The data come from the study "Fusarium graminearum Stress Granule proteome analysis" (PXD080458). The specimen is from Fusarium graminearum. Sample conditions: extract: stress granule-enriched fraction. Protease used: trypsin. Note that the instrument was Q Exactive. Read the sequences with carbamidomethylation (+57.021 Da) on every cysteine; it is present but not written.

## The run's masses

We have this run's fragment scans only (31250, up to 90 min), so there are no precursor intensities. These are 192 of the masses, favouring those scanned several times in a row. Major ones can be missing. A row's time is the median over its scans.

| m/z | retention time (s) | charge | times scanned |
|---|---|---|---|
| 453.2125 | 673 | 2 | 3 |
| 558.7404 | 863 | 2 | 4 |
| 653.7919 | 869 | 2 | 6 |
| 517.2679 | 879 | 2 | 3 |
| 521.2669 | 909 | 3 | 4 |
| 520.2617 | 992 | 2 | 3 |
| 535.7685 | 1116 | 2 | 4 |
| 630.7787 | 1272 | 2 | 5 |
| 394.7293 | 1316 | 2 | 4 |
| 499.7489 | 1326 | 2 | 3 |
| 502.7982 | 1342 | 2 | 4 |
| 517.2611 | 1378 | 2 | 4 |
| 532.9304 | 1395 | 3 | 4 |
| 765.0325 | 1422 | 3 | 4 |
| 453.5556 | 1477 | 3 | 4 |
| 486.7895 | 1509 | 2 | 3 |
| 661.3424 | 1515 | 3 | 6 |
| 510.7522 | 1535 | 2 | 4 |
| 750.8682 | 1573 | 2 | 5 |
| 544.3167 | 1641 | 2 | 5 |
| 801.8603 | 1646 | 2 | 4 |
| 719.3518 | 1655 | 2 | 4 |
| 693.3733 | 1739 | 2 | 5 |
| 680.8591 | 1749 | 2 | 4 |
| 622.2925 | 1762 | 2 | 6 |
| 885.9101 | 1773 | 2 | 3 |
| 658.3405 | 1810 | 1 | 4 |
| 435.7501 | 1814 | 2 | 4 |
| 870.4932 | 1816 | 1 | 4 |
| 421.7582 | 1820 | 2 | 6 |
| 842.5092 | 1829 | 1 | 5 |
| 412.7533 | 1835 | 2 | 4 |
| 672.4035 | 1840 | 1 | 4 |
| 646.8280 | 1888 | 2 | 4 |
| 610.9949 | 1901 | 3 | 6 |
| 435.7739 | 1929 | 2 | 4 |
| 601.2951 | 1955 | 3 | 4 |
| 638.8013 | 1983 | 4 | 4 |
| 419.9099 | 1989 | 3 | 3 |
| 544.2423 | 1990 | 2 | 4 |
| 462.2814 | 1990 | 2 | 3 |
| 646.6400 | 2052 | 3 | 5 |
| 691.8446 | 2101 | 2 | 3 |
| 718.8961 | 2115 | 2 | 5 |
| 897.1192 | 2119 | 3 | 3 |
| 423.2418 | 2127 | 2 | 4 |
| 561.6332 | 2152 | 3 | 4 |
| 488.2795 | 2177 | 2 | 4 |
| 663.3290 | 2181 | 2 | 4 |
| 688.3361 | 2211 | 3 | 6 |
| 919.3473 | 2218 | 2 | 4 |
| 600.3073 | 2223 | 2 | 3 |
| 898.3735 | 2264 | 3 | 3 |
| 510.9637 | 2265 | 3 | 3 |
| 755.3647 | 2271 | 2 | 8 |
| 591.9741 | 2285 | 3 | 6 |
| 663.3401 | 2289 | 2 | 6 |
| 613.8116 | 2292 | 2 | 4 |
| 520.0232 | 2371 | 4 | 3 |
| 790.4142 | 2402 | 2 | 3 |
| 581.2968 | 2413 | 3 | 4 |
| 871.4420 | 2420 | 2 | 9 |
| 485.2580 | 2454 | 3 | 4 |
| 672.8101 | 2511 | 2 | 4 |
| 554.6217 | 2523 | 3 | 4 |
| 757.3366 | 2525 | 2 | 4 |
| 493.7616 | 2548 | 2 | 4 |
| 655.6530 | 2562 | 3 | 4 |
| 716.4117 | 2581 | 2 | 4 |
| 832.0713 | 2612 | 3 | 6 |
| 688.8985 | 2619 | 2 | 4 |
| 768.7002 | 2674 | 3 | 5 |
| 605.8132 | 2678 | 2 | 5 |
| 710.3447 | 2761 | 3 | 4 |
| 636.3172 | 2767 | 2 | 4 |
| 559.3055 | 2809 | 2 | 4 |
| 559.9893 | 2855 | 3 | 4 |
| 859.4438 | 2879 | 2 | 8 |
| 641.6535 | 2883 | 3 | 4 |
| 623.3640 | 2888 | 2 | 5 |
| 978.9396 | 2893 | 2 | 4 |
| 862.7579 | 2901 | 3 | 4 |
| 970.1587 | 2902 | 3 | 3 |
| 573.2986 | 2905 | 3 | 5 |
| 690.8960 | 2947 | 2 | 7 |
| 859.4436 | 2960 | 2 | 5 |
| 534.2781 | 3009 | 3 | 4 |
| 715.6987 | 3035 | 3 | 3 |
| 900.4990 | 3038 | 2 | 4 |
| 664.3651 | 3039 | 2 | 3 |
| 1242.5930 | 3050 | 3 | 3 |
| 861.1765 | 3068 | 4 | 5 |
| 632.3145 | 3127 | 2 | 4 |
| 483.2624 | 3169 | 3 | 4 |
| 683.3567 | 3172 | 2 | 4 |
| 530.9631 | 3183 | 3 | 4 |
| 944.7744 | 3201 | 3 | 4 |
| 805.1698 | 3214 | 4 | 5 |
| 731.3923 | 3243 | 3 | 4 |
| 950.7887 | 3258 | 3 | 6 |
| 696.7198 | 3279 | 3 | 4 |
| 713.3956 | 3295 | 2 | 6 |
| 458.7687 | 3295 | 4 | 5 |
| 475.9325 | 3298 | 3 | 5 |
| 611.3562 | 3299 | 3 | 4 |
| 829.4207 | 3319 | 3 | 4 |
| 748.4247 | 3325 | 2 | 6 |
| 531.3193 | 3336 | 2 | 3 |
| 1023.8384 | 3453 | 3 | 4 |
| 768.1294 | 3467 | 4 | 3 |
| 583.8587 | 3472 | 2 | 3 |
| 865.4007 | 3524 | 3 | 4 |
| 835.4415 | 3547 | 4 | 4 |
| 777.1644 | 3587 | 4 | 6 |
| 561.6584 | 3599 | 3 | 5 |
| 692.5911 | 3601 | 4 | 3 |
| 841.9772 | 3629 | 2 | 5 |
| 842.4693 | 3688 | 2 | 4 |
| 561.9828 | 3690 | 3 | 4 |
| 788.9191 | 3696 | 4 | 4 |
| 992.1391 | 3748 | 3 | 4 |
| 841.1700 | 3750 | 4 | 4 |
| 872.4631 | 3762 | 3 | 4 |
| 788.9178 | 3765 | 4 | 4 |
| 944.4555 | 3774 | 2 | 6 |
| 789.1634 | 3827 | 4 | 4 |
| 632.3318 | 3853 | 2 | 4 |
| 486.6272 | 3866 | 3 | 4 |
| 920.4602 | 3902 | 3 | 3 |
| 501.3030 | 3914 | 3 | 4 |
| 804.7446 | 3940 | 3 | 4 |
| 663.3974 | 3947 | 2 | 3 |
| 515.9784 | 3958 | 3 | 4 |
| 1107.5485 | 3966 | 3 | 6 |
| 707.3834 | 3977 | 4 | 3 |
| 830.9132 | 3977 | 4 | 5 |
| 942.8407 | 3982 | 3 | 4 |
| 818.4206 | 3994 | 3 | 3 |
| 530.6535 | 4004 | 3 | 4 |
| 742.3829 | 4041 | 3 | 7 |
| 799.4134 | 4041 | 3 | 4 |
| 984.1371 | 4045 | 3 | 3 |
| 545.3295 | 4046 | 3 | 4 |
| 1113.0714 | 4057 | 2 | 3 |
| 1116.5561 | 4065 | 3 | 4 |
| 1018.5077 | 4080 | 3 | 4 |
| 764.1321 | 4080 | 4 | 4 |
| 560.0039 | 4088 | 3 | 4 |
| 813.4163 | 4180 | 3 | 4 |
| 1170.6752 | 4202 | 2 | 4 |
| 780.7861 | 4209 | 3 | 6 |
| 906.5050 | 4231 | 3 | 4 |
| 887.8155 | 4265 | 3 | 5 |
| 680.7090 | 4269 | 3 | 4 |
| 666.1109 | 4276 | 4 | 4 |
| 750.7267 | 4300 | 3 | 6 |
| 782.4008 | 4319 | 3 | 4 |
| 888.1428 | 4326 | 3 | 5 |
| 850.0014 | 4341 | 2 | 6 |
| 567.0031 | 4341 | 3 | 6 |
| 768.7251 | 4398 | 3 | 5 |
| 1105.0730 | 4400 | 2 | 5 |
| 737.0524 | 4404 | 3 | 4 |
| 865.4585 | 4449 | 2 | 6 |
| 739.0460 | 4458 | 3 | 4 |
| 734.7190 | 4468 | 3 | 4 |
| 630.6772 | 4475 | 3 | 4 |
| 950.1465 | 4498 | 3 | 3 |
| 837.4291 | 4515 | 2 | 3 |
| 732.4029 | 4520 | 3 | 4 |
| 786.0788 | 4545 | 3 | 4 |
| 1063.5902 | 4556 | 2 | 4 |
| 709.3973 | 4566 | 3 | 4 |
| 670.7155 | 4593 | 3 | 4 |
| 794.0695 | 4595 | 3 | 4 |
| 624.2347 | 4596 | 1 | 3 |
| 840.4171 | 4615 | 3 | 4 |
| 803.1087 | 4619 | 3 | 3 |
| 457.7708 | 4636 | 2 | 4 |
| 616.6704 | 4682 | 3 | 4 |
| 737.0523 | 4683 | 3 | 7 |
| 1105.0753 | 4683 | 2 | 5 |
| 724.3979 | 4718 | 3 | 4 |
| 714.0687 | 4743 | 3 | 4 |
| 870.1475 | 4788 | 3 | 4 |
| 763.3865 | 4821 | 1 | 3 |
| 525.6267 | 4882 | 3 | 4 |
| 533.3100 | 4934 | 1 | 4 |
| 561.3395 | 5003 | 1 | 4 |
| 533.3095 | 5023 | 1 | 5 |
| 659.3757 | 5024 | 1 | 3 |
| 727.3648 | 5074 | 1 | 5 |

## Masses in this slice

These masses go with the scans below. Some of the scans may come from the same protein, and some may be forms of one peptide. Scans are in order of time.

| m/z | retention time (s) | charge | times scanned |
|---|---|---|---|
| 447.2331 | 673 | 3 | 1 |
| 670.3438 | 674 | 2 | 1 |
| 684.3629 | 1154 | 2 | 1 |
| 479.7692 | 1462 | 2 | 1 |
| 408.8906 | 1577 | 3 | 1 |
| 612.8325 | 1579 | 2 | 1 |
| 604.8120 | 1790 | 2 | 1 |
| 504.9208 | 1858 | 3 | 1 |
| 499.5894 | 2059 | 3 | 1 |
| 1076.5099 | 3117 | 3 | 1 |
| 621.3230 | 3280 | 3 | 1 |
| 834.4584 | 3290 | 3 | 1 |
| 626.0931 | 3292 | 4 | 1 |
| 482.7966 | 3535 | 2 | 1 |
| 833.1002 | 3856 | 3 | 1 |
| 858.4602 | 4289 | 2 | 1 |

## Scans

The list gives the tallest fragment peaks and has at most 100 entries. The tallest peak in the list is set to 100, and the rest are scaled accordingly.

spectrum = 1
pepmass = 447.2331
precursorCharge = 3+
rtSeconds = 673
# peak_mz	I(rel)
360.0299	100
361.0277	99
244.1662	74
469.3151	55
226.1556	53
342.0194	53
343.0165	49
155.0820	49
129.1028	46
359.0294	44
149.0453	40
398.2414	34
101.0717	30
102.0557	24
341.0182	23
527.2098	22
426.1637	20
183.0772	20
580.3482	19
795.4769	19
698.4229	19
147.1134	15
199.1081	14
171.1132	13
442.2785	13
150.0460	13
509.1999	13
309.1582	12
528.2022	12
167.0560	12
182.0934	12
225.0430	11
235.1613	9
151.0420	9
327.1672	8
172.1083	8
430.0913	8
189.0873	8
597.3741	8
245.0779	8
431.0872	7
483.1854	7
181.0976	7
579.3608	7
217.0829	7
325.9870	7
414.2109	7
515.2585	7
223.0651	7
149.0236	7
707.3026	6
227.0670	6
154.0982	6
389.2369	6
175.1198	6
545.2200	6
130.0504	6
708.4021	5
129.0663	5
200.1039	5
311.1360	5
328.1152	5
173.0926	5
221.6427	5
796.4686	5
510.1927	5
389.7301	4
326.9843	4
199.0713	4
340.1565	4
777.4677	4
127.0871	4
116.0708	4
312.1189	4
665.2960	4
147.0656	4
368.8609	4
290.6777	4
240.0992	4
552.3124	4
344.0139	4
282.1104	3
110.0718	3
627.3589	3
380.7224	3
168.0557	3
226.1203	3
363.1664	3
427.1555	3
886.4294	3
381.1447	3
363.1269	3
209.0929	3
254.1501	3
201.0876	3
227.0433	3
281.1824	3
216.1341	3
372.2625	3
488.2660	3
Fragment annotation: 147.1134: y1+ +K, 244.1662: y2+ +P, 372.2625: y3+ +K, 469.3151: y4+ +P, 235.1613: y4++, 597.3741: y5+ +Q, 698.4229: y6+ +T, 795.4769: y7+ +P, 398.2414: y7++, 200.1039: b2+ +QA, 545.2200: b5+ +EDT, 129.1028: y1-H2O+, 226.1556: y2-H2O+, 580.3482: y5-NH3+, 290.6777: y5-NH3++, 777.4677: y7-H2O+, 389.2369: y7-H2O++, 389.7301: y7-NH3++, 182.0934: b2-H2O+, 183.0772: b2-NH3+, 311.1360: b3-H2O+, 312.1189: b3-NH3+, 426.1637: b4-H2O+, 527.2098: b5-H2O+, 101.0717: a1+, 172.1083: a2+, 309.1582: int(PTQ-H2O), 327.1672: int(PTQ), 552.3124: int(PTQPK), 102.0557: imm(E)
Best candidate: QAEDTPTQPKPK
Confidence in the match: 0.99

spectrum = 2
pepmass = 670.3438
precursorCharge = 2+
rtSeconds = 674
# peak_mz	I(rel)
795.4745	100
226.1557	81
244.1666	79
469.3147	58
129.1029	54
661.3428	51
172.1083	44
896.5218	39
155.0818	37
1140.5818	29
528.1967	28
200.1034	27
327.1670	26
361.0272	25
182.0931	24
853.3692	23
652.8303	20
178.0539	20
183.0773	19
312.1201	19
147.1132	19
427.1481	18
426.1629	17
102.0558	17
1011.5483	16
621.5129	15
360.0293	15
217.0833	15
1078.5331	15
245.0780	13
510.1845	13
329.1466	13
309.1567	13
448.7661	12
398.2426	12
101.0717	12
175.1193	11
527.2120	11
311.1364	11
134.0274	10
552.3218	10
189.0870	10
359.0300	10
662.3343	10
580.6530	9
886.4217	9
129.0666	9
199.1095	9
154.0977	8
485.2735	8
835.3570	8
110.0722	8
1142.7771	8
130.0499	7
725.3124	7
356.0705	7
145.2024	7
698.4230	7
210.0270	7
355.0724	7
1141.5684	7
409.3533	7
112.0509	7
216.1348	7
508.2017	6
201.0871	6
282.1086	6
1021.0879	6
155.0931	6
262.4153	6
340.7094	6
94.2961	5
The same neutral mass as scan 1, in a different charge state and at about the same time. Shared peaks include that scan's b2+, y1+, y2+, y4+, y6+, y7+ and y7++.
Fragment annotation: 147.1132: y1+ +K, 244.1666: y2+ +P, 469.3147: y4+ +PK, 698.4230: y6+ +TQ, 795.4745: y7+ +P, 398.2426: y7++, 896.5218: y8+ +T, 448.7661: y8++, 1011.5483: y9+ +D, 200.1034: b2+ +QA, 329.1466: b3+ +E, 129.1029: y1-H2O+, 226.1557: y2-H2O+, 340.7094: y6-H2O++, 182.0931: b2-H2O+, 183.0773: b2-NH3+, 311.1364: b3-H2O+, 312.1201: b3-NH3+, 426.1629: b4-H2O+, 427.1481: b4-NH3+, 527.2120: b5-H2O+, 528.1967: b5-NH3+, 725.3124: b7-H2O+, 853.3692: b8-H2O+, 101.0717: a1+, 172.1083: a2+, 661.3428: p-H2O++, 189.0870: int(DT-CO), 199.1095: int(TP), 201.0871: int(AE), 217.0833: int(DT), 245.0780: int(ED), 309.1567: int(PTQ-H2O), 327.1670: int(PTQ), 102.0558: imm(E)
Best candidate: QAEDTPTQPKPK
Confidence in the match: 0.99

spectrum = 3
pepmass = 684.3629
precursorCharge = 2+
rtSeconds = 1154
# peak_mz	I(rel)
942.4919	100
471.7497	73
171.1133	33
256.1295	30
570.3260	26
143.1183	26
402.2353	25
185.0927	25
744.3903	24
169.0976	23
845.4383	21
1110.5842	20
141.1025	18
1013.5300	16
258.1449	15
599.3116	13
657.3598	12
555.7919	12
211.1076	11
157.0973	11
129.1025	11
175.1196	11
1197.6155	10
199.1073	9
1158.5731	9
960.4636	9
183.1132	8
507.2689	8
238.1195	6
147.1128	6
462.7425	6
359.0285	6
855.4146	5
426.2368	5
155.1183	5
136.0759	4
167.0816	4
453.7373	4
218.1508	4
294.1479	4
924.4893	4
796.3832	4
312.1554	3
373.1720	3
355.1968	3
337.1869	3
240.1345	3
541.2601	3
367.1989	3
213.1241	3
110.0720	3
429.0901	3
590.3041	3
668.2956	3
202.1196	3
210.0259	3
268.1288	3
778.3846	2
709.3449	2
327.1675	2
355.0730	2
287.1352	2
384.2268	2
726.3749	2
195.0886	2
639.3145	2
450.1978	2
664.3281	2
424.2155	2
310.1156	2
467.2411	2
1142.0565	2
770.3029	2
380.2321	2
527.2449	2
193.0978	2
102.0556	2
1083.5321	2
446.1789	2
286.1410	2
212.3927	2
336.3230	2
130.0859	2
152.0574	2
Fragment annotation: 147.1128: y1+ +K, 218.1508: y2+ +A, 402.2353: y4+ +PS, 570.3260: y6+ +PA, 657.3598: y7+ +S, 744.3903: y8+ +S, 845.4383: y9+ +T, 942.4919: y10+ +P, 471.7497: y10++, 1013.5300: y11+ +A, 507.2689: y11++, 1110.5842: y12+ +P, 555.7919: y12++, 1197.6155: y13+ +S, 599.3116: y13++, 171.1133: b2+ +AV, 258.1449: b3+ +S, 355.1968: b4+ +P, 426.2368: b5+ +A, 129.1025: y1-H2O+, 130.0859: y1-NH3+, 384.2268: y4-H2O+, 726.3749: y8-H2O+, 924.4893: y10-H2O+, 462.7425: y10-H2O++, 590.3041: y13-H2O++, 240.1345: b3-H2O+, 337.1869: b4-H2O+, 143.1183: a2+, 141.1025: int(PA-CO), 157.0973: int(SP-CO), 167.0816: int(SP-H2O), 169.0976: int(PA), 185.0927: int(SP), 199.1073: int(PT), 238.1195: int(SPA-H2O), 256.1295: int(SPA), 268.1288: int(PTS-H2O), 286.1410: int(PTS), 327.1675: int(APSA), 367.1989: int(PAPT), 373.1720: int(PTSS), 541.2601: int(PAPTSS)
Best candidate: AVSPAPTSSPAPSAK
Confidence in the match: 0.99

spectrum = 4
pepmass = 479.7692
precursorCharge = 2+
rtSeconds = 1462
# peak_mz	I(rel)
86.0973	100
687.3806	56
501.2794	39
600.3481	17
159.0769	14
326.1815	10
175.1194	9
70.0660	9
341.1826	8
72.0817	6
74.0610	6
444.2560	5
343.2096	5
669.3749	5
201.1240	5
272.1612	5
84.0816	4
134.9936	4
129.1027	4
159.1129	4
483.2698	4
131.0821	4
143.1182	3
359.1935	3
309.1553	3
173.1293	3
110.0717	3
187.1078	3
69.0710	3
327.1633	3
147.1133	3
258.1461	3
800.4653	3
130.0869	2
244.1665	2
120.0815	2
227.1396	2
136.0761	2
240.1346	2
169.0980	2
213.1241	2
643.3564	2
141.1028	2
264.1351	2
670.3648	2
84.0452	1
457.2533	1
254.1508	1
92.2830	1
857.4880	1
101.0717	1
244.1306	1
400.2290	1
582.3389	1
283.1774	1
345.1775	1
Fragment annotation: 175.1194: y1+ +R, 343.2096: y3+ +PA, 444.2560: y4+ +T, 501.2794: y5+ +G, 600.3481: y6+ +V, 687.3806: y7+ +S, 800.4653: y8+ +I, 857.4880: y9+ +G, 159.0769: b2+ +TG, 272.1612: b3+ +I, 359.1935: b4+ +S, 326.1815: y3-NH3+, 483.2698: y5-H2O+, 582.3389: y6-H2O+, 669.3749: y7-H2O+, 254.1508: b3-H2O+, 341.1826: b4-H2O+, 74.0610: a1+, 131.0821: a2+, 244.1665: a3+, 141.1028: int(PA-CO), 159.1129: int(SV-CO), 169.0980: int(PA), 173.1293: int(IS-CO), 187.1078: int(SV), 201.1240: int(IS), 240.1346: int(GIS-H2O), 244.1306: int(SVG), 258.1461: int(GIS), 345.1775: int(SVGT), 70.0660: imm(P), 72.0817: imm(V), 86.0973: imm(L/I)
Best candidate: TGISVGTPAR
Confidence in the match: 0.99

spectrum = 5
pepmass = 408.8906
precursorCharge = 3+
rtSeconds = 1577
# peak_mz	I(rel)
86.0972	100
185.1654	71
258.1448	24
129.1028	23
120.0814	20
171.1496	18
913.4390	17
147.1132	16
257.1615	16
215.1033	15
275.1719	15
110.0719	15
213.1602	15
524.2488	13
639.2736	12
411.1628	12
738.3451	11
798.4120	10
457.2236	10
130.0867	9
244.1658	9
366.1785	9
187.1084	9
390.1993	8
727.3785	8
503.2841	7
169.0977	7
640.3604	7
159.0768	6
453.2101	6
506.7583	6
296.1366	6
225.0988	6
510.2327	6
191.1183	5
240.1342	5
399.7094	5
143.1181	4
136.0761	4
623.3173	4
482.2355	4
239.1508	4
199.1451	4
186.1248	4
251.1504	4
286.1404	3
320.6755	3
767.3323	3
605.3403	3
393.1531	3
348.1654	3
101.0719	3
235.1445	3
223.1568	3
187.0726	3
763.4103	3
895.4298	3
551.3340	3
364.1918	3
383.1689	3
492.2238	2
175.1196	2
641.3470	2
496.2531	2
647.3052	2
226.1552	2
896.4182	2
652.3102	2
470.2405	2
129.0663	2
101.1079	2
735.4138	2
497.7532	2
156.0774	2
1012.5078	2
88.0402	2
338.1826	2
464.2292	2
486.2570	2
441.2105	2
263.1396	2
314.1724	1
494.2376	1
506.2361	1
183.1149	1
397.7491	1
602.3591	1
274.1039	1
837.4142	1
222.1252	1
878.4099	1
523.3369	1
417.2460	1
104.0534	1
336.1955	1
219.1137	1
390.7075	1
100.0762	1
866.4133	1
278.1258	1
Fragment annotation: 147.1132: y1+ +K, 275.1719: y2+ +Q, 390.1993: y3+ +D, 503.2841: y4+ +I, 320.6755: y5++ +H, 727.3785: y6+ +S, 364.1918: y6++, 798.4120: y7+ +A, 399.7094: y7++, 913.4390: y8+ +D, 457.2236: y8++, 1012.5078: y9+ +V, 506.7583: y9++, 213.1602: b2+ +LV, 129.1028: y1-H2O+, 130.0867: y1-NH3+, 257.1615: y2-H2O+, 258.1448: y2-NH3+, 486.2570: y4-NH3+, 623.3173: y5-NH3+, 390.7075: y7-H2O++, 895.4298: y8-H2O+, 896.4182: y8-NH3+, 497.7532: y9-H2O++, 185.1654: a2+, 159.0768: int(AS), 171.1496: int(VV-CO), 187.0726: int(DA), 187.1084: int(VD-CO), 199.1451: int(VV), 215.1033: int(VD), 223.1568: int(HI-CO), 225.0988: int(SH), 251.1504: int(HI), 274.1039: int(DAS), 278.1258: int(ASH-H2O), 286.1404: int(VDA), 296.1366: int(ASH), 314.1724: int(VVD), 338.1826: int(SHI), 366.1785: int(HID), 411.1628: int(DASH), 453.2101: int(SHID), 494.2376: int(HIDQ), 86.0972: imm(L/I), 88.0402: imm(D), 101.0719: imm(Q), 101.1079: imm(K), 110.0719: imm(H)
Best candidate: LVVDASHIDQK
Confidence in the match: 0.99

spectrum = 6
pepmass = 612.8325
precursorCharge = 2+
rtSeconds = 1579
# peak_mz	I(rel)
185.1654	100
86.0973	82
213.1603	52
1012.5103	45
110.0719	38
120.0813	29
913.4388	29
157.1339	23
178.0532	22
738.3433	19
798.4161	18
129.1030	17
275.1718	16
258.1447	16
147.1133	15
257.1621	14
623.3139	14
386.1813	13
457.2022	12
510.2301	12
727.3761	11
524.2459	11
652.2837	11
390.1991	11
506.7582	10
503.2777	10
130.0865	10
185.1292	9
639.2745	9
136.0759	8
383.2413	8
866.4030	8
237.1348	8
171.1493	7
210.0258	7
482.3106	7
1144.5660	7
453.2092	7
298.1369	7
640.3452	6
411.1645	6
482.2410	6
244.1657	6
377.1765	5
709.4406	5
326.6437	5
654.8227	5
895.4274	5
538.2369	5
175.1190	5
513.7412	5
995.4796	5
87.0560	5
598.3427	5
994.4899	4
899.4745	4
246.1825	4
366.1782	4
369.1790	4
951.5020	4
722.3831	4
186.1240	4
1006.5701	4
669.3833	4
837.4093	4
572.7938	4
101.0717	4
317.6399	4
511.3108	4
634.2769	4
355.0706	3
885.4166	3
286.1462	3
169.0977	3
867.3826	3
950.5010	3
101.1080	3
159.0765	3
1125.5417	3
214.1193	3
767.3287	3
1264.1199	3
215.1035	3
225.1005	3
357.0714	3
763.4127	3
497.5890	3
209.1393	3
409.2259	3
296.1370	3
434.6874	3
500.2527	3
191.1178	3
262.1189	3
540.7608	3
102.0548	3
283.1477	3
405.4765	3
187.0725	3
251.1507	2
Same neutral mass as scan 5, at another charge and at about the same time. Shared peaks include scan 5's y2+, y3+, y4+, y6+, y7+, y8+, y9+ and y9++.
Fragment annotation: 147.1133: y1+ +K, 275.1718: y2+ +Q, 390.1991: y3+ +D, 503.2777: y4+ +I, 640.3452: y5+ +H, 727.3761: y6+ +S, 798.4161: y7+ +A, 913.4388: y8+ +D, 1012.5103: y9+ +V, 506.7582: y9++, 213.1603: b2+ +LV, 722.3831: b7+, 950.5010: b9+ +ID, 129.1030: y1-H2O+, 130.0865: y1-NH3+, 257.1621: y2-H2O+, 258.1447: y2-NH3+, 623.3139: y5-NH3+, 895.4274: y8-H2O+, 994.4899: y9-H2O+, 995.4796: y9-NH3+, 185.1654: a2+, 159.0765: int(AS), 187.0725: int(DA), 215.1035: int(VD), 225.1005: int(SH), 251.1507: int(HI), 296.1370: int(ASH), 366.1782: int(HID), 411.1645: int(DASH), 453.2092: int(SHID), 86.0973: imm(L/I), 101.0717: imm(Q), 101.1080: imm(K), 110.0719: imm(H), 951.5020: b9+ M+1
Best candidate: LVVDASHIDQK
Confidence in the match: 0.99

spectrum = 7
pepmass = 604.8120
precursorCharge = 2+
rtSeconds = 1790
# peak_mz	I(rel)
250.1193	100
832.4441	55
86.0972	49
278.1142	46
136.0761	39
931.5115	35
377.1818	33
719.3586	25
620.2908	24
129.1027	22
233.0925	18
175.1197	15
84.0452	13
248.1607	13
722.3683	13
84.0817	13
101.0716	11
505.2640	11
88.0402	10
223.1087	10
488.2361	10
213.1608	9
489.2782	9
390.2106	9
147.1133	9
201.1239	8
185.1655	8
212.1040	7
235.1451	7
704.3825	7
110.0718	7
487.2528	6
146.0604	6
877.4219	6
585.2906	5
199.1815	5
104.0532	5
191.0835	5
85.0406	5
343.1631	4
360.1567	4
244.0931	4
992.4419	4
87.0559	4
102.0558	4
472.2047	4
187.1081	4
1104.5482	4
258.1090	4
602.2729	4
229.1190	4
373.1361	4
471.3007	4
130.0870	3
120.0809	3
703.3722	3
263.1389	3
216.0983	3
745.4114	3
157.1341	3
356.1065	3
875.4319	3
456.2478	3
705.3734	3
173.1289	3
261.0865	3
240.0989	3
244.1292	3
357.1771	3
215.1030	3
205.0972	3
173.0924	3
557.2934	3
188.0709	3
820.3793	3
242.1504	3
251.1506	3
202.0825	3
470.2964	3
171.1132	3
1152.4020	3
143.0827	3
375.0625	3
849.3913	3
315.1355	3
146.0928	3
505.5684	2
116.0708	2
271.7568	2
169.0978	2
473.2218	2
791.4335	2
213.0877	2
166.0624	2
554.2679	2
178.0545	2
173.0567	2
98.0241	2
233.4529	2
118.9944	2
Fragment annotation: 147.1133: y1+ +K, 248.1607: y2+ +T, 505.2640: y4+ +QE, 620.2908: y5+ +D, 719.3586: y6+ +V, 832.4441: y7+ +L, 931.5115: y8+ +V, 278.1142: b2+ +NY, 377.1818: b3+ +V, 129.1027: y1-H2O+, 130.0870: y1-NH3+, 487.2528: y4-H2O+, 488.2361: y4-NH3+, 261.0865: b2-NH3+, 360.1567: b3-NH3+, 87.0559: a1+, 250.1193: a2+, 185.1655: int(VL-CO), 187.1081: int(VD-CO), 213.1608: int(VL), 215.1030: int(VD), 216.0983: int(DQ-CO), 235.1451: int(YV-CO), 240.0989: int(QE-H2O), 244.0931: int(DQ), 258.1090: int(QE), 263.1389: int(YV), 343.1631: int(VDQ), 373.1361: int(DQE), 456.2478: int(LVDQ), 472.2047: int(VDQE), 84.0452: imm(E-H2O), 84.0817: imm(K-NH3), 86.0972: imm(L/I), 88.0402: imm(D), 101.0716: imm(Q), 102.0558: imm(E), 136.0761: imm(Y)
Best candidate: NYVLVDQETK
Confidence in the match: 0.99

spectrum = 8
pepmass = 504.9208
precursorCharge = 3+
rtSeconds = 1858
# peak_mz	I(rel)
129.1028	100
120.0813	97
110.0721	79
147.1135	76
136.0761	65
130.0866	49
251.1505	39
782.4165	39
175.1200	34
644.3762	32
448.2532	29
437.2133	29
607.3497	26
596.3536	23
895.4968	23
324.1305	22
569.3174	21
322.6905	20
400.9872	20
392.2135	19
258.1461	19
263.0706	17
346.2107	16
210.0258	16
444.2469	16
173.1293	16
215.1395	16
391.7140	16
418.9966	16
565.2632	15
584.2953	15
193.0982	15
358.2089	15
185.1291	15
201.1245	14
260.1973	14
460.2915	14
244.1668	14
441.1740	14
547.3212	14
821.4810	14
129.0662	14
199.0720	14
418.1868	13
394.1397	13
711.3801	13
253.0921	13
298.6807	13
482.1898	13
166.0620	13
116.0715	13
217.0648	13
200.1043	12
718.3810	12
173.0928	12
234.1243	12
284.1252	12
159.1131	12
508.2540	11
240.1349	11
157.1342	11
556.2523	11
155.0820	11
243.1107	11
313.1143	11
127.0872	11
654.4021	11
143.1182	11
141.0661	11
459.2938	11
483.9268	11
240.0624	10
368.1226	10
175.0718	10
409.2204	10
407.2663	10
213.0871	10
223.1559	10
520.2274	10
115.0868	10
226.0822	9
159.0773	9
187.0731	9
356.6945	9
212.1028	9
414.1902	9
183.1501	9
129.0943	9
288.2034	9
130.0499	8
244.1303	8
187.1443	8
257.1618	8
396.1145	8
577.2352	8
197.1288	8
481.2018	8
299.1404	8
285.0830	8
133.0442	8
Fragment annotation: 147.1135: y1+ +K, 346.2107: y3+ +AQ, 459.2938: y4+ +L, 596.3536: y5+ +H, 298.6807: y5++, 711.3801: y6+ +D, 782.4165: y7+ +A, 391.7140: y7++, 895.4968: y8+ +L, 448.2532: y8++, 263.0706: b2+ +M(+15.99)D, 129.1028: y1-H2O+, 130.0866: y1-NH3+, 257.1618: y2-H2O+, 258.1461: y2-NH3+, 199.0720: b2-CH4SO+, 313.1143: b3-CH4SO+, 441.1740: b4-CH4SO+, 324.1305: int(ADH), 437.2133: int(LADH), 110.0721: imm(H)
Best candidate: M(+15.99)DNQLLADHLAQK
Confidence in the match: 0.99

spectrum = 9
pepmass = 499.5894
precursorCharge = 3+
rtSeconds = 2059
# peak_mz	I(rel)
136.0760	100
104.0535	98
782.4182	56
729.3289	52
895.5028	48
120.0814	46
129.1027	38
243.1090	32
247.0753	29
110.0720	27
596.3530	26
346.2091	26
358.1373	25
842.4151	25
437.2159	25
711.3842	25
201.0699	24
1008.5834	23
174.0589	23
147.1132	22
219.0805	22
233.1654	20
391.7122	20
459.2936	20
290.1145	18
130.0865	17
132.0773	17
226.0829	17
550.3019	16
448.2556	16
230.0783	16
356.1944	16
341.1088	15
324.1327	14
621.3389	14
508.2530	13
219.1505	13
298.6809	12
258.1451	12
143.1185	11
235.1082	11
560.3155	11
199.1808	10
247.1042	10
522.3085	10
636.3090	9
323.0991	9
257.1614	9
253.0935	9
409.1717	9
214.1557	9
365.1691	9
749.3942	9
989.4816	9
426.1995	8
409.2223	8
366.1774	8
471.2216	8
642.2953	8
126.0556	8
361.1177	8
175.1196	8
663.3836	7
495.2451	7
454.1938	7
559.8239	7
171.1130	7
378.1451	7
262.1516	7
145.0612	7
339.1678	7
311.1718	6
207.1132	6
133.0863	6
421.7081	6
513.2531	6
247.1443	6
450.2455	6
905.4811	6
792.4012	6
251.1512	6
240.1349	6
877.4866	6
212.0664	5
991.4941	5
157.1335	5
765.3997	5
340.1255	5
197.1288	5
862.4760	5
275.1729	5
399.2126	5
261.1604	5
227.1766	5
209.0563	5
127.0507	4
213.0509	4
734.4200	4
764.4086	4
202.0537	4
Relative to scan 8, the neutral mass is about 15.99 Da lighter. Recurring here: scan 8's y4+, y5+, y5++, y6+, y7+, y7++, y8+ and y8++. Moved by the same mass: scan 8's b2+ to 247.0753.
Fragment annotation: 147.1132: y1+ +K, 275.1729: y2+ +Q, 346.2091: y3+ +A, 459.2936: y4+ +L, 596.3530: y5+ +H, 298.6809: y5++, 711.3842: y6+ +D, 356.1944: y6++, 782.4182: y7+ +A, 391.7122: y7++, 895.5028: y8+ +L, 448.2556: y8++, 1008.5834: y9+ +L, 247.0753: b2+ +MD, 361.1177: b3+ +N, 129.1027: y1-H2O+, 130.0865: y1-NH3+, 257.1614: y2-H2O+, 258.1451: y2-NH3+, 764.4086: y7-H2O+, 877.4866: y8-H2O+, 559.8239: y10-H2O++, 560.3155: y10-NH3++, 219.0805: a2+, 324.1327: int(ADH), 358.1373: int(DNQ), 366.1774: int(DHL), 437.2159: int(LADH), 450.2455: int(HLAQ), 471.2216: int(DNQL), 104.0535: imm(M), 110.0720: imm(H)
Best candidate: MDNQLLADHLAQK
Confidence in the match: 0.99

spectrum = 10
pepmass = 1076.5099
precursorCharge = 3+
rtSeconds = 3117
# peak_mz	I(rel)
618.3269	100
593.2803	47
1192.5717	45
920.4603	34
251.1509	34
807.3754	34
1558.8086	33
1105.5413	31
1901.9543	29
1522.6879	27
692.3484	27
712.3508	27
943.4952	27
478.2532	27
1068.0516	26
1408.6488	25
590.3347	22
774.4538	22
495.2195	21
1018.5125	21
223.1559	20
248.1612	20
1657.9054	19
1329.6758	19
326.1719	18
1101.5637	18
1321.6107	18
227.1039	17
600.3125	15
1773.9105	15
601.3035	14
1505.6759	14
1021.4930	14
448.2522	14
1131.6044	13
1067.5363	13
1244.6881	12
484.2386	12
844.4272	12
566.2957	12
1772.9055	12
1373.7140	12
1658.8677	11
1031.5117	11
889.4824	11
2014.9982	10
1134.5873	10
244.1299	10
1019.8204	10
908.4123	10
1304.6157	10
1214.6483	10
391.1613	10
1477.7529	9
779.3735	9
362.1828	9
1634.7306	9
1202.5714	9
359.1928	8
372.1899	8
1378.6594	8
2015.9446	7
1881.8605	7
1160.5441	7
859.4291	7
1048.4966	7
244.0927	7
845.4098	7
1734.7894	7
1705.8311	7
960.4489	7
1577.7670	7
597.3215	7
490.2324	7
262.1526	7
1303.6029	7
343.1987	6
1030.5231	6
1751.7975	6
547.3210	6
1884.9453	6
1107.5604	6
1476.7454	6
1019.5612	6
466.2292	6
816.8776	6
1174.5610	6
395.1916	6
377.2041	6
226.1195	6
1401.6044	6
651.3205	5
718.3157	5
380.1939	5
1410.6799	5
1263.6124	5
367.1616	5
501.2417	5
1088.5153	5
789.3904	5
Fragment annotation: 248.1612: y2+ +TK, 377.2041: y3+ +E, 478.2532: y4+ +T, 593.2803: y5+ +D, 692.3484: y6+ +V, 807.3754: y7+ +D, 920.4603: y8+ +L, 1105.5413: y10+ +GQ, 1192.5717: y11+ +S, 1321.6107: y12+ +E, 1408.6488: y13+ +S, 1522.6879: y14+ +N, 1751.7975: y16+ +TQ, 244.1299: b2+ +KD, 372.1899: b3+ +Q, 618.3269: b5+ +FV, 844.4272: b7+ +PE, 943.4952: b8+ +V, 1030.5231: b9+ +S, 1101.5637: b10+ +A, 1214.6483: b11+ +L, 1329.6758: b12+ +D, 1476.7454: b13+ +F, 789.3904: b14++ +T, 1705.8311: b15+ +Q, 359.1928: y3-H2O+, 395.1916: y7-H2O++, 1088.5153: y10-NH3+, 1174.5610: y11-H2O+, 1303.6029: y12-H2O+, 1505.6759: y14-NH3+, 816.8776: y15-H2O++, 1734.7894: y16-NH3+, 1881.8605: y17-NH3+, 226.1195: b2-H2O+, 227.1039: b2-NH3+, 501.2417: b4-H2O+, 600.3125: b5-H2O+, 601.3035: b5-NH3+, 1202.5714: b22-NH3++, 590.3347: a5+, 244.0927: int(DQ), 326.1719: int(VPE), 391.1613: int(DQF), 484.2386: int(PEVSA), 490.2324: int(DQFV), 1304.6157: y12-H2O+ M+1, 1477.7529: b13+ M+1
Best candidate: KDQFVPEVSALDFTQNSESGQLDVDTETK
Confidence in the match: 0.99

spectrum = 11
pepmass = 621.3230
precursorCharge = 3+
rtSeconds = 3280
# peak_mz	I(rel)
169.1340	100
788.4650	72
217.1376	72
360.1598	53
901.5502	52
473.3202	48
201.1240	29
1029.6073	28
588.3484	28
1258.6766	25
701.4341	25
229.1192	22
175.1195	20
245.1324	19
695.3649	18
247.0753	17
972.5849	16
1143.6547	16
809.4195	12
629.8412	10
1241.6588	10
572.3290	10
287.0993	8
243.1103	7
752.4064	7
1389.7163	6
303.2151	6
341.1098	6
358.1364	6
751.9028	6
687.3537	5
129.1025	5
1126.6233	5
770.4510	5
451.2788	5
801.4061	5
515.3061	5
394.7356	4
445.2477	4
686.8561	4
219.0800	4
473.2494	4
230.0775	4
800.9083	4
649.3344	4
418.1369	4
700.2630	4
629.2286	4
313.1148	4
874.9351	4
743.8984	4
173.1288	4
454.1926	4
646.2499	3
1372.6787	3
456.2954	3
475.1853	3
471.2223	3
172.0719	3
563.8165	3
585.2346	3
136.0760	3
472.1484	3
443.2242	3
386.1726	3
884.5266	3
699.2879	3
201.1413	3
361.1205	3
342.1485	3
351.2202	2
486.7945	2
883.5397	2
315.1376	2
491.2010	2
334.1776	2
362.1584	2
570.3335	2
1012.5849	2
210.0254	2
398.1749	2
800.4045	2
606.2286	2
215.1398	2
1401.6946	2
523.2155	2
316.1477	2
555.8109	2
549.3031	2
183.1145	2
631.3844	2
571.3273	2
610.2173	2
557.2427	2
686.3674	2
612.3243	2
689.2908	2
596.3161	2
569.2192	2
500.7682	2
Fragment annotation: 175.1195: y1+ +R, 303.2151: y2+ +K, 473.3202: y4+ +GL, 588.3484: y5+ +D, 701.4341: y6+ +L, 351.2202: y6++, 788.4650: y7+ +S, 394.7356: y7++, 901.5502: y8+ +L, 451.2788: y8++, 972.5849: y9+ +A, 486.7945: y9++, 1029.6073: y10+ +G, 515.3061: y10++, 1143.6547: y11+ +N, 572.3290: y11++, 1258.6766: y12+ +D, 629.8412: y12++, 1389.7163: y13+ +M, 695.3649: y13++, 751.9028: y14++ +L, 809.4195: y15++ +D, 874.9351: y16++ +M, 245.1324: b2+ +LM, 360.1598: b3+ +D, 473.2494: b4+ +L, 456.2954: y4-NH3+, 570.3335: y5-H2O+, 571.3273: y5-NH3+, 770.4510: y7-H2O+, 883.5397: y8-H2O+, 884.5266: y8-NH3+, 1012.5849: y10-NH3+, 1126.6233: y11-NH3+, 563.8165: y11-NH3++, 1241.6588: y12-NH3+, 686.8561: y13-NH3++, 800.9083: y15-NH3++, 342.1485: b3-H2O+, 217.1376: a2+, 445.2477: a4+, 172.0719: int(NG), 173.1288: int(LS-CO), 183.1145: int(LS-H2O), 201.1240: int(LS), 219.0800: int(MD-CO), 229.1192: int(DL), 230.0775: int(DN), 243.1103: int(NGA), 247.0753: int(MD), 287.0993: int(DNG), 358.1364: int(DNGA), 361.1205: int(MDN), 418.1369: int(MDNG), 475.1853: int(DLMD), 491.2010: int(MDLM), 687.3537: y13-NH3++ M+1, 752.4064: y14++ M+1, 801.4061: y15-NH3++ M+1
Best candidate: LMDLMDNGALSLDGLKR
Confidence in the match: 0.99

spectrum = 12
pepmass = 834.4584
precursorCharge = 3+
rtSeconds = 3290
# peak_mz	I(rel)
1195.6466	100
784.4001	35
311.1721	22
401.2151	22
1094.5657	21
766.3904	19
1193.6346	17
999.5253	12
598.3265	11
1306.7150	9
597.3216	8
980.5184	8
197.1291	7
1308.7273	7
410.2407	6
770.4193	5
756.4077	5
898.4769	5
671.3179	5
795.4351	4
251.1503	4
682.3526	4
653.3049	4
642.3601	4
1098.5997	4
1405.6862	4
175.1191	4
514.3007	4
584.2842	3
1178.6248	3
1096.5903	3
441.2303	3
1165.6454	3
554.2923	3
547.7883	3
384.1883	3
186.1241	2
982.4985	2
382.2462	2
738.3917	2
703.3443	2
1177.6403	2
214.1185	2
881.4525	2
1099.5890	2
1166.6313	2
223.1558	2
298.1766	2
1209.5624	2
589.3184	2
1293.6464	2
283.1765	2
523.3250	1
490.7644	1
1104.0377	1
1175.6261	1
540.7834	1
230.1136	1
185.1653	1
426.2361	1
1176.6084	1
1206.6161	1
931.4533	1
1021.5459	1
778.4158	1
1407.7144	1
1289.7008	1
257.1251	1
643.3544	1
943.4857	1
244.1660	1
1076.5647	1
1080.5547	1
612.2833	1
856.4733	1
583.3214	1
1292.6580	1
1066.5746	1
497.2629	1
Fragment annotation: 175.1191: y1+ +R, 401.2151: y3+ +PE, 514.3007: y4+ +I, 642.3601: y5+ +Q, 770.4193: y6+ +Q, 898.4769: y7+ +Q, 999.5253: y8+ +T, 1098.5997: y9+ +V, 1195.6466: y10+ +P, 598.3265: y10++, 1308.7273: y11+ +I, 251.1503: b2+ +HL, 584.2842: b5+ +GFE, 671.3179: b6+ +S, 784.4001: b7+ +I, 881.4525: b8+ +P, 441.2303: b8++, 980.5184: b9+ +V, 490.7644: b9++, 1094.5657: b10+ +N, 547.7883: b10++, 1193.6346: b11+ +V, 597.3216: b11++, 1306.7150: b12+ +I, 384.1883: y3-NH3+, 982.4985: y8-NH3+, 1177.6403: y10-H2O+, 1178.6248: y10-NH3+, 589.3184: y10-H2O++, 653.3049: b6-H2O+, 766.3904: b7-H2O+, 1076.5647: b10-H2O+, 1175.6261: b11-H2O+, 1176.6084: b11-NH3+, 1289.7008: b12-NH3+, 223.1558: a2+, 756.4077: a7+, 1066.5746: a10+, 1165.6454: a11+, 186.1241: int(VN-CO), 197.1291: int(PV), 214.1185: int(VN), 230.1136: int(TQ), 257.1251: int(QQ), 298.1766: int(SIP), 311.1721: int(PVN), 410.2407: int(PVNV), 426.2361: int(PVTQ), 523.3250: int(PVNVI), 554.2923: int(PVTQQ), 682.3526: int(PVTQQQ)
Best candidate: HLGFESIPVNVIPVTQQQIPER
Confidence in the match: 0.99

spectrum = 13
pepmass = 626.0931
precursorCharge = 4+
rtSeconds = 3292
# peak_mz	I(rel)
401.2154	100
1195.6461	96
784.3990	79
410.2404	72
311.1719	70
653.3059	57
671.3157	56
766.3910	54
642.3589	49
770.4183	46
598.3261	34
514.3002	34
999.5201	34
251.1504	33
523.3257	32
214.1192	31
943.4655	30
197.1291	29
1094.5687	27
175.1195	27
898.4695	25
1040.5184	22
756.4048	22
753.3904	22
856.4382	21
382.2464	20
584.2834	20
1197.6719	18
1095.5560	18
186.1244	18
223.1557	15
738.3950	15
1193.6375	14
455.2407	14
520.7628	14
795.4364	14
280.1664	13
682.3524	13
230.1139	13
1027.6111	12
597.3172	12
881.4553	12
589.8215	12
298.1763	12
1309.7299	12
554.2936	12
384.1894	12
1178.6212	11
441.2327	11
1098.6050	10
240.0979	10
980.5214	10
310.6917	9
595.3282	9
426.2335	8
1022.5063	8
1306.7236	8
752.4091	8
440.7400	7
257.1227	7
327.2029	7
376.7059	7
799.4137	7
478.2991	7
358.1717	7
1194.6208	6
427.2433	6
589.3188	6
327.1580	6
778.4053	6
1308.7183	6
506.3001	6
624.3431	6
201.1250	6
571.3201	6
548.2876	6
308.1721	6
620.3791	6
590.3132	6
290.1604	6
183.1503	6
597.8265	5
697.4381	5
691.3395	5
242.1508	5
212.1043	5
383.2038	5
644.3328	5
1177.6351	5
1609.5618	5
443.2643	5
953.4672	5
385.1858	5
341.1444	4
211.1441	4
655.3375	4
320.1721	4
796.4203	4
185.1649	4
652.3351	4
Same neutral mass as scan 12, at another charge and at about the same time. The peaks in common include that scan's y4+, y5+, y6+, y7+, y8+, y10+, y10++ and y11+.
Fragment annotation: 175.1195: y1+ +R, 401.2154: y3+ +PE, 514.3002: y4+ +I, 642.3589: y5+ +Q, 770.4183: y6+ +Q, 898.4695: y7+ +Q, 999.5201: y8+ +T, 1195.6461: y10+ +PV, 598.3261: y10++, 1308.7183: y11+ +I, 251.1504: b2+ +HL, 308.1721: b3+ +G, 455.2407: b4+ +F, 584.2834: b5+ +E, 671.3157: b6+ +S, 784.3990: b7+ +I, 881.4553: b8+ +P, 441.2327: b8++, 980.5214: b9+ +V, 1094.5687: b10+ +N, 1193.6375: b11+ +V, 597.3172: b11++, 1306.7236: b12+ +I, 383.2038: y3-H2O+, 384.1894: y3-NH3+, 624.3431: y5-H2O+, 752.4091: y6-H2O+, 753.3904: y6-NH3+, 376.7059: y6-H2O++, 440.7400: y7-H2O++, 1177.6351: y10-H2O+, 1178.6212: y10-NH3+, 589.3188: y10-H2O++, 290.1604: b3-H2O+, 653.3059: b6-H2O+, 327.1580: b6-H2O++, 766.3910: b7-H2O+, 223.1557: a2+, 427.2433: a4+, 756.4048: a7+, 183.1503: int(IP-CO), 186.1244: int(VN-CO), 197.1291: int(PV), 201.1250: int(SI), 211.1441: int(IP), 212.1043: int(TQ-H2O), 214.1192: int(VN), 230.1139: int(TQ), 242.1508: int(QI), 257.1227: int(QQ), 280.1664: int(SIP-H2O), 298.1763: int(SIP), 311.1719: int(PVN), 327.2029: int(NVI), 358.1717: int(TQQ), 385.1858: int(QQQ), 410.2404: int(PVNV), 426.2335: int(PVTQ), 523.3257: int(PVNVI), 554.2936: int(PVTQQ), 620.3791: int(PVNVIP), 682.3524: int(PVTQQQ)
Best candidate: HLGFESIPVNVIPVTQQQIPER
Confidence in the match: 0.99

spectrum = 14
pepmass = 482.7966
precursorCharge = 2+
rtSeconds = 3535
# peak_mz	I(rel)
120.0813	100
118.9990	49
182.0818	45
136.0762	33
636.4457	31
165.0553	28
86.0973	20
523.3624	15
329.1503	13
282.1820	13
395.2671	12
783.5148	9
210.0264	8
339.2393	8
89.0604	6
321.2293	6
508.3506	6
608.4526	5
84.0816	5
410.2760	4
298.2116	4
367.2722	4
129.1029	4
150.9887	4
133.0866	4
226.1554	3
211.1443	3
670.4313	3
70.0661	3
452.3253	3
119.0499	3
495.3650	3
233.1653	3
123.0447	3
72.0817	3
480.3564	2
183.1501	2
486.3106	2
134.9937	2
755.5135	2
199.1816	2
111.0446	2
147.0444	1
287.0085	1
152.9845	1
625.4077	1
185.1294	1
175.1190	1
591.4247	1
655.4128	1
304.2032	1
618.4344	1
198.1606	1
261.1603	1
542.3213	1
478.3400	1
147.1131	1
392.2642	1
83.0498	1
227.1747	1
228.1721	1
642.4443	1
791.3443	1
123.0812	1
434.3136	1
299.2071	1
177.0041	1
Fragment annotation: 182.0818: y1+ +Y, 329.1503: y2+ +F, 226.1554: b2+ +KP, 339.2393: b3+ +L, 410.2760: b4+ +A, 523.3624: b5+ +L, 636.4457: b6+ +L, 783.5148: b7+ +F, 392.2642: b7++, 321.2293: b3-H2O+, 618.4344: b6-H2O+, 198.1606: a2+, 495.3650: a5+, 608.4526: a6+, 183.1501: int(PL-CO), 185.1294: int(LA), 199.1816: int(LL-CO), 211.1443: int(PL), 227.1747: int(LL), 233.1653: int(LF-CO), 261.1603: int(LF), 282.1820: int(PLA), 298.2116: int(LAL), 395.2671: int(PLAL), 508.3506: int(PLALL), 70.0661: imm(P), 84.0816: imm(K-NH3), 86.0973: imm(L/I), 120.0813: imm(F), 136.0762: imm(Y)
Best candidate: KPLALLFY
Confidence in the match: 0.99

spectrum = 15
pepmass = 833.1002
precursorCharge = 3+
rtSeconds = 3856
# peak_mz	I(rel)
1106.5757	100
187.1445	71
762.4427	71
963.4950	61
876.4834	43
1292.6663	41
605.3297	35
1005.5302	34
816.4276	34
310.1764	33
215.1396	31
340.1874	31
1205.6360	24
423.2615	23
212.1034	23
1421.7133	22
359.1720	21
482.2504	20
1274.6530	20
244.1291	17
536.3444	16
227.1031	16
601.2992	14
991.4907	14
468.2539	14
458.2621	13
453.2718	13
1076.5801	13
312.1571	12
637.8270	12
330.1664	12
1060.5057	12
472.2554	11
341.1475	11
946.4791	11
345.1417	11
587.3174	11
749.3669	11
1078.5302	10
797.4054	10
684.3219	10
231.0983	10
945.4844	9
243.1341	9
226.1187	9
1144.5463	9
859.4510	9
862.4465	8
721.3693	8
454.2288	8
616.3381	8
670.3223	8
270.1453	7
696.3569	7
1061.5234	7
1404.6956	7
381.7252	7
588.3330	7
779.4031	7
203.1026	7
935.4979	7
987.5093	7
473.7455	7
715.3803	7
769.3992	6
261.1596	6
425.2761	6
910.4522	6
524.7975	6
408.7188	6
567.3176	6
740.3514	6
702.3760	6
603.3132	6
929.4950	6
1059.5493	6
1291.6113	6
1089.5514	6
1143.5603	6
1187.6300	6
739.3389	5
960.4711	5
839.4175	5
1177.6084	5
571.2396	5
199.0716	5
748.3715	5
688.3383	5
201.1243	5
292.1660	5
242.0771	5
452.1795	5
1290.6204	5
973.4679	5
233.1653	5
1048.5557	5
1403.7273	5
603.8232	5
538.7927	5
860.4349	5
Fragment annotation: 310.1764: y2+ +YK, 423.2615: y3+ +L, 536.3444: y4+ +L, 762.4427: y6+ +PE, 381.7252: y6++, 876.4834: y7+ +N, 1005.5302: y8+ +E, 1106.5757: y9+ +T, 1421.7133: y12+ +ESV, 215.1396: b2+ +TL, 330.1664: b3+ +D, 458.2621: b4+ +K, 605.3297: b5+ +F, 702.3760: b6+ +P, 816.4276: b7+ +N, 408.7188: b7++, 963.4950: b8+ +F, 482.2504: b8++, 1076.5801: b9+ +L, 538.7927: b9++, 603.3132: b10++ +E, 1292.6663: b11+ +S, 292.1660: y2-H2O+, 859.4510: y7-NH3+, 987.5093: y8-H2O+, 1089.5514: y9-NH3+, 1404.6956: y12-NH3+, 312.1571: b3-H2O+, 587.3174: b5-H2O+, 945.4844: b8-H2O+, 946.4791: b8-NH3+, 1059.5493: b9-NH3+, 1274.6530: b11-H2O+, 637.8270: b11-H2O++, 187.1445: a2+, 935.4979: a8+, 201.1243: int(VT), 203.1026: int(TE-CO), 212.1034: int(PN), 227.1031: int(PE), 231.0983: int(TE), 233.1653: int(FL-CO), 243.1341: int(LE), 244.1291: int(DK), 261.1596: int(FL), 340.1874: int(PEL), 341.1475: int(ENP), 345.1417: int(TEN), 359.1720: int(FPN), 453.2718: int(PELL), 454.2288: int(NPEL), 472.2554: int(PNFL), 601.2992: int(PNFLE), 616.3381: int(PELLY)
Best candidate: TLDKFPNFLESVTENPELLYK
Confidence in the match: 0.99

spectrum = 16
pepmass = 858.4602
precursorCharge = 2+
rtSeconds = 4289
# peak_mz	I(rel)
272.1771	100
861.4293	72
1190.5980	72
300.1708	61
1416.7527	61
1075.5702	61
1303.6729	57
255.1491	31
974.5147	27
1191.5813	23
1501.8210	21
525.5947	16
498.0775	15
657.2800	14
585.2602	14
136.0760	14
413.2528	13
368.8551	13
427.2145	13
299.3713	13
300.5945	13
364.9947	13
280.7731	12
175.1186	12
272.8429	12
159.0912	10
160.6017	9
Fragment annotation: 175.1186: y1+ +R, 861.4293: y8+, 974.5147: y9+ +L, 1075.5702: y10+ +T, 1190.5980: y11+ +D, 1303.6729: y12+ +L, 1416.7527: y13+ +L, 300.1708: b2+ +WI, 413.2528: b3+ +L, 272.1771: a2+, 159.0912: imm(W)
Best candidate: WILLDTLGCGLEGLR
Confidence in the match: 0.99

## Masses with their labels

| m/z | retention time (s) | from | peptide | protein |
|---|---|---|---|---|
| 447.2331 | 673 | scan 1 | QAEDTPTQPKPK | SH3 domain-containing protein (A0A4E9DXY8) |
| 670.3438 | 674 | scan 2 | QAEDTPTQPKPK | SH3 domain-containing protein (A0A4E9DXY8) |
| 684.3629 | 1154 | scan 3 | AVSPAPTSSPAPSAK | SH3 domain-containing protein (A0A4E9DXY8) |
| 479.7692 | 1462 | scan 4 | TGISVGTPAR | SH3 domain-containing protein (A0A4E9DXY8) |
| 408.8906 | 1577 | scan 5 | LVVDASHIDQK | SH3 domain-containing protein (A0A4E9DXY8) |
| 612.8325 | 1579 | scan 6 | LVVDASHIDQK | SH3 domain-containing protein (A0A4E9DXY8) |
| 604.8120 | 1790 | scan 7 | NYVLVDQETK | SH3 domain-containing protein (A0A4E9DXY8) |
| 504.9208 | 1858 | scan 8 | M(+15.99)DNQLLADHLAQK | SH3 domain-containing protein (A0A4E9DXY8) |
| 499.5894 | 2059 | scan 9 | MDNQLLADHLAQK | SH3 domain-containing protein (A0A4E9DXY8) |
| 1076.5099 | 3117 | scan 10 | KDQFVPEVSALDFTQNSESGQLDVDTETK | Uncharacterized protein (A0A2H3H3C5) |
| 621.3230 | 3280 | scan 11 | LMDLMDNGALSLDGLKR | SH3 domain-containing protein (A0A4E9DXY8) |
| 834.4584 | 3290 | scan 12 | HLGFESIPVNVIPVTQQQIPER | Uncharacterized protein (A0A2H3H3C5) |
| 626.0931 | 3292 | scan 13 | HLGFESIPVNVIPVTQQQIPER | Uncharacterized protein (A0A2H3H3C5) |
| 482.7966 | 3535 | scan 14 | KPLALLFY | SH3 domain-containing protein (A0A4E9DXY8) |
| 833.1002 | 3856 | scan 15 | TLDKFPNFLESVTENPELLYK | SH3 domain-containing protein (A0A4E9DXY8) |
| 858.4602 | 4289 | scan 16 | WILLDTLGCGLEGLR | SH3 domain-containing protein (A0A4E9DXY8) |

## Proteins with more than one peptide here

- Scans 1, 2, 3, 4, 5, 6, 7, 8, 9, 11, 14, 15 and 16: 10 peptides of SH3 domain-containing protein (FUG_LOCUS251754, A0A4E9DXY8, Gibberella zeae). These scans cover residues 96-110, 638-652, 743-752, 839-850, 878-890, 924-944, 1003-1040 and 1072-1079 of its 1079 residues.
- Scans 10, 12 and 13: 2 peptides of Uncharacterized protein (FUG_LOCUS18811, A0A2H3H3C5, Gibberella zeae). These scans cover residues 81-109 and 114-135 of its 146 residues.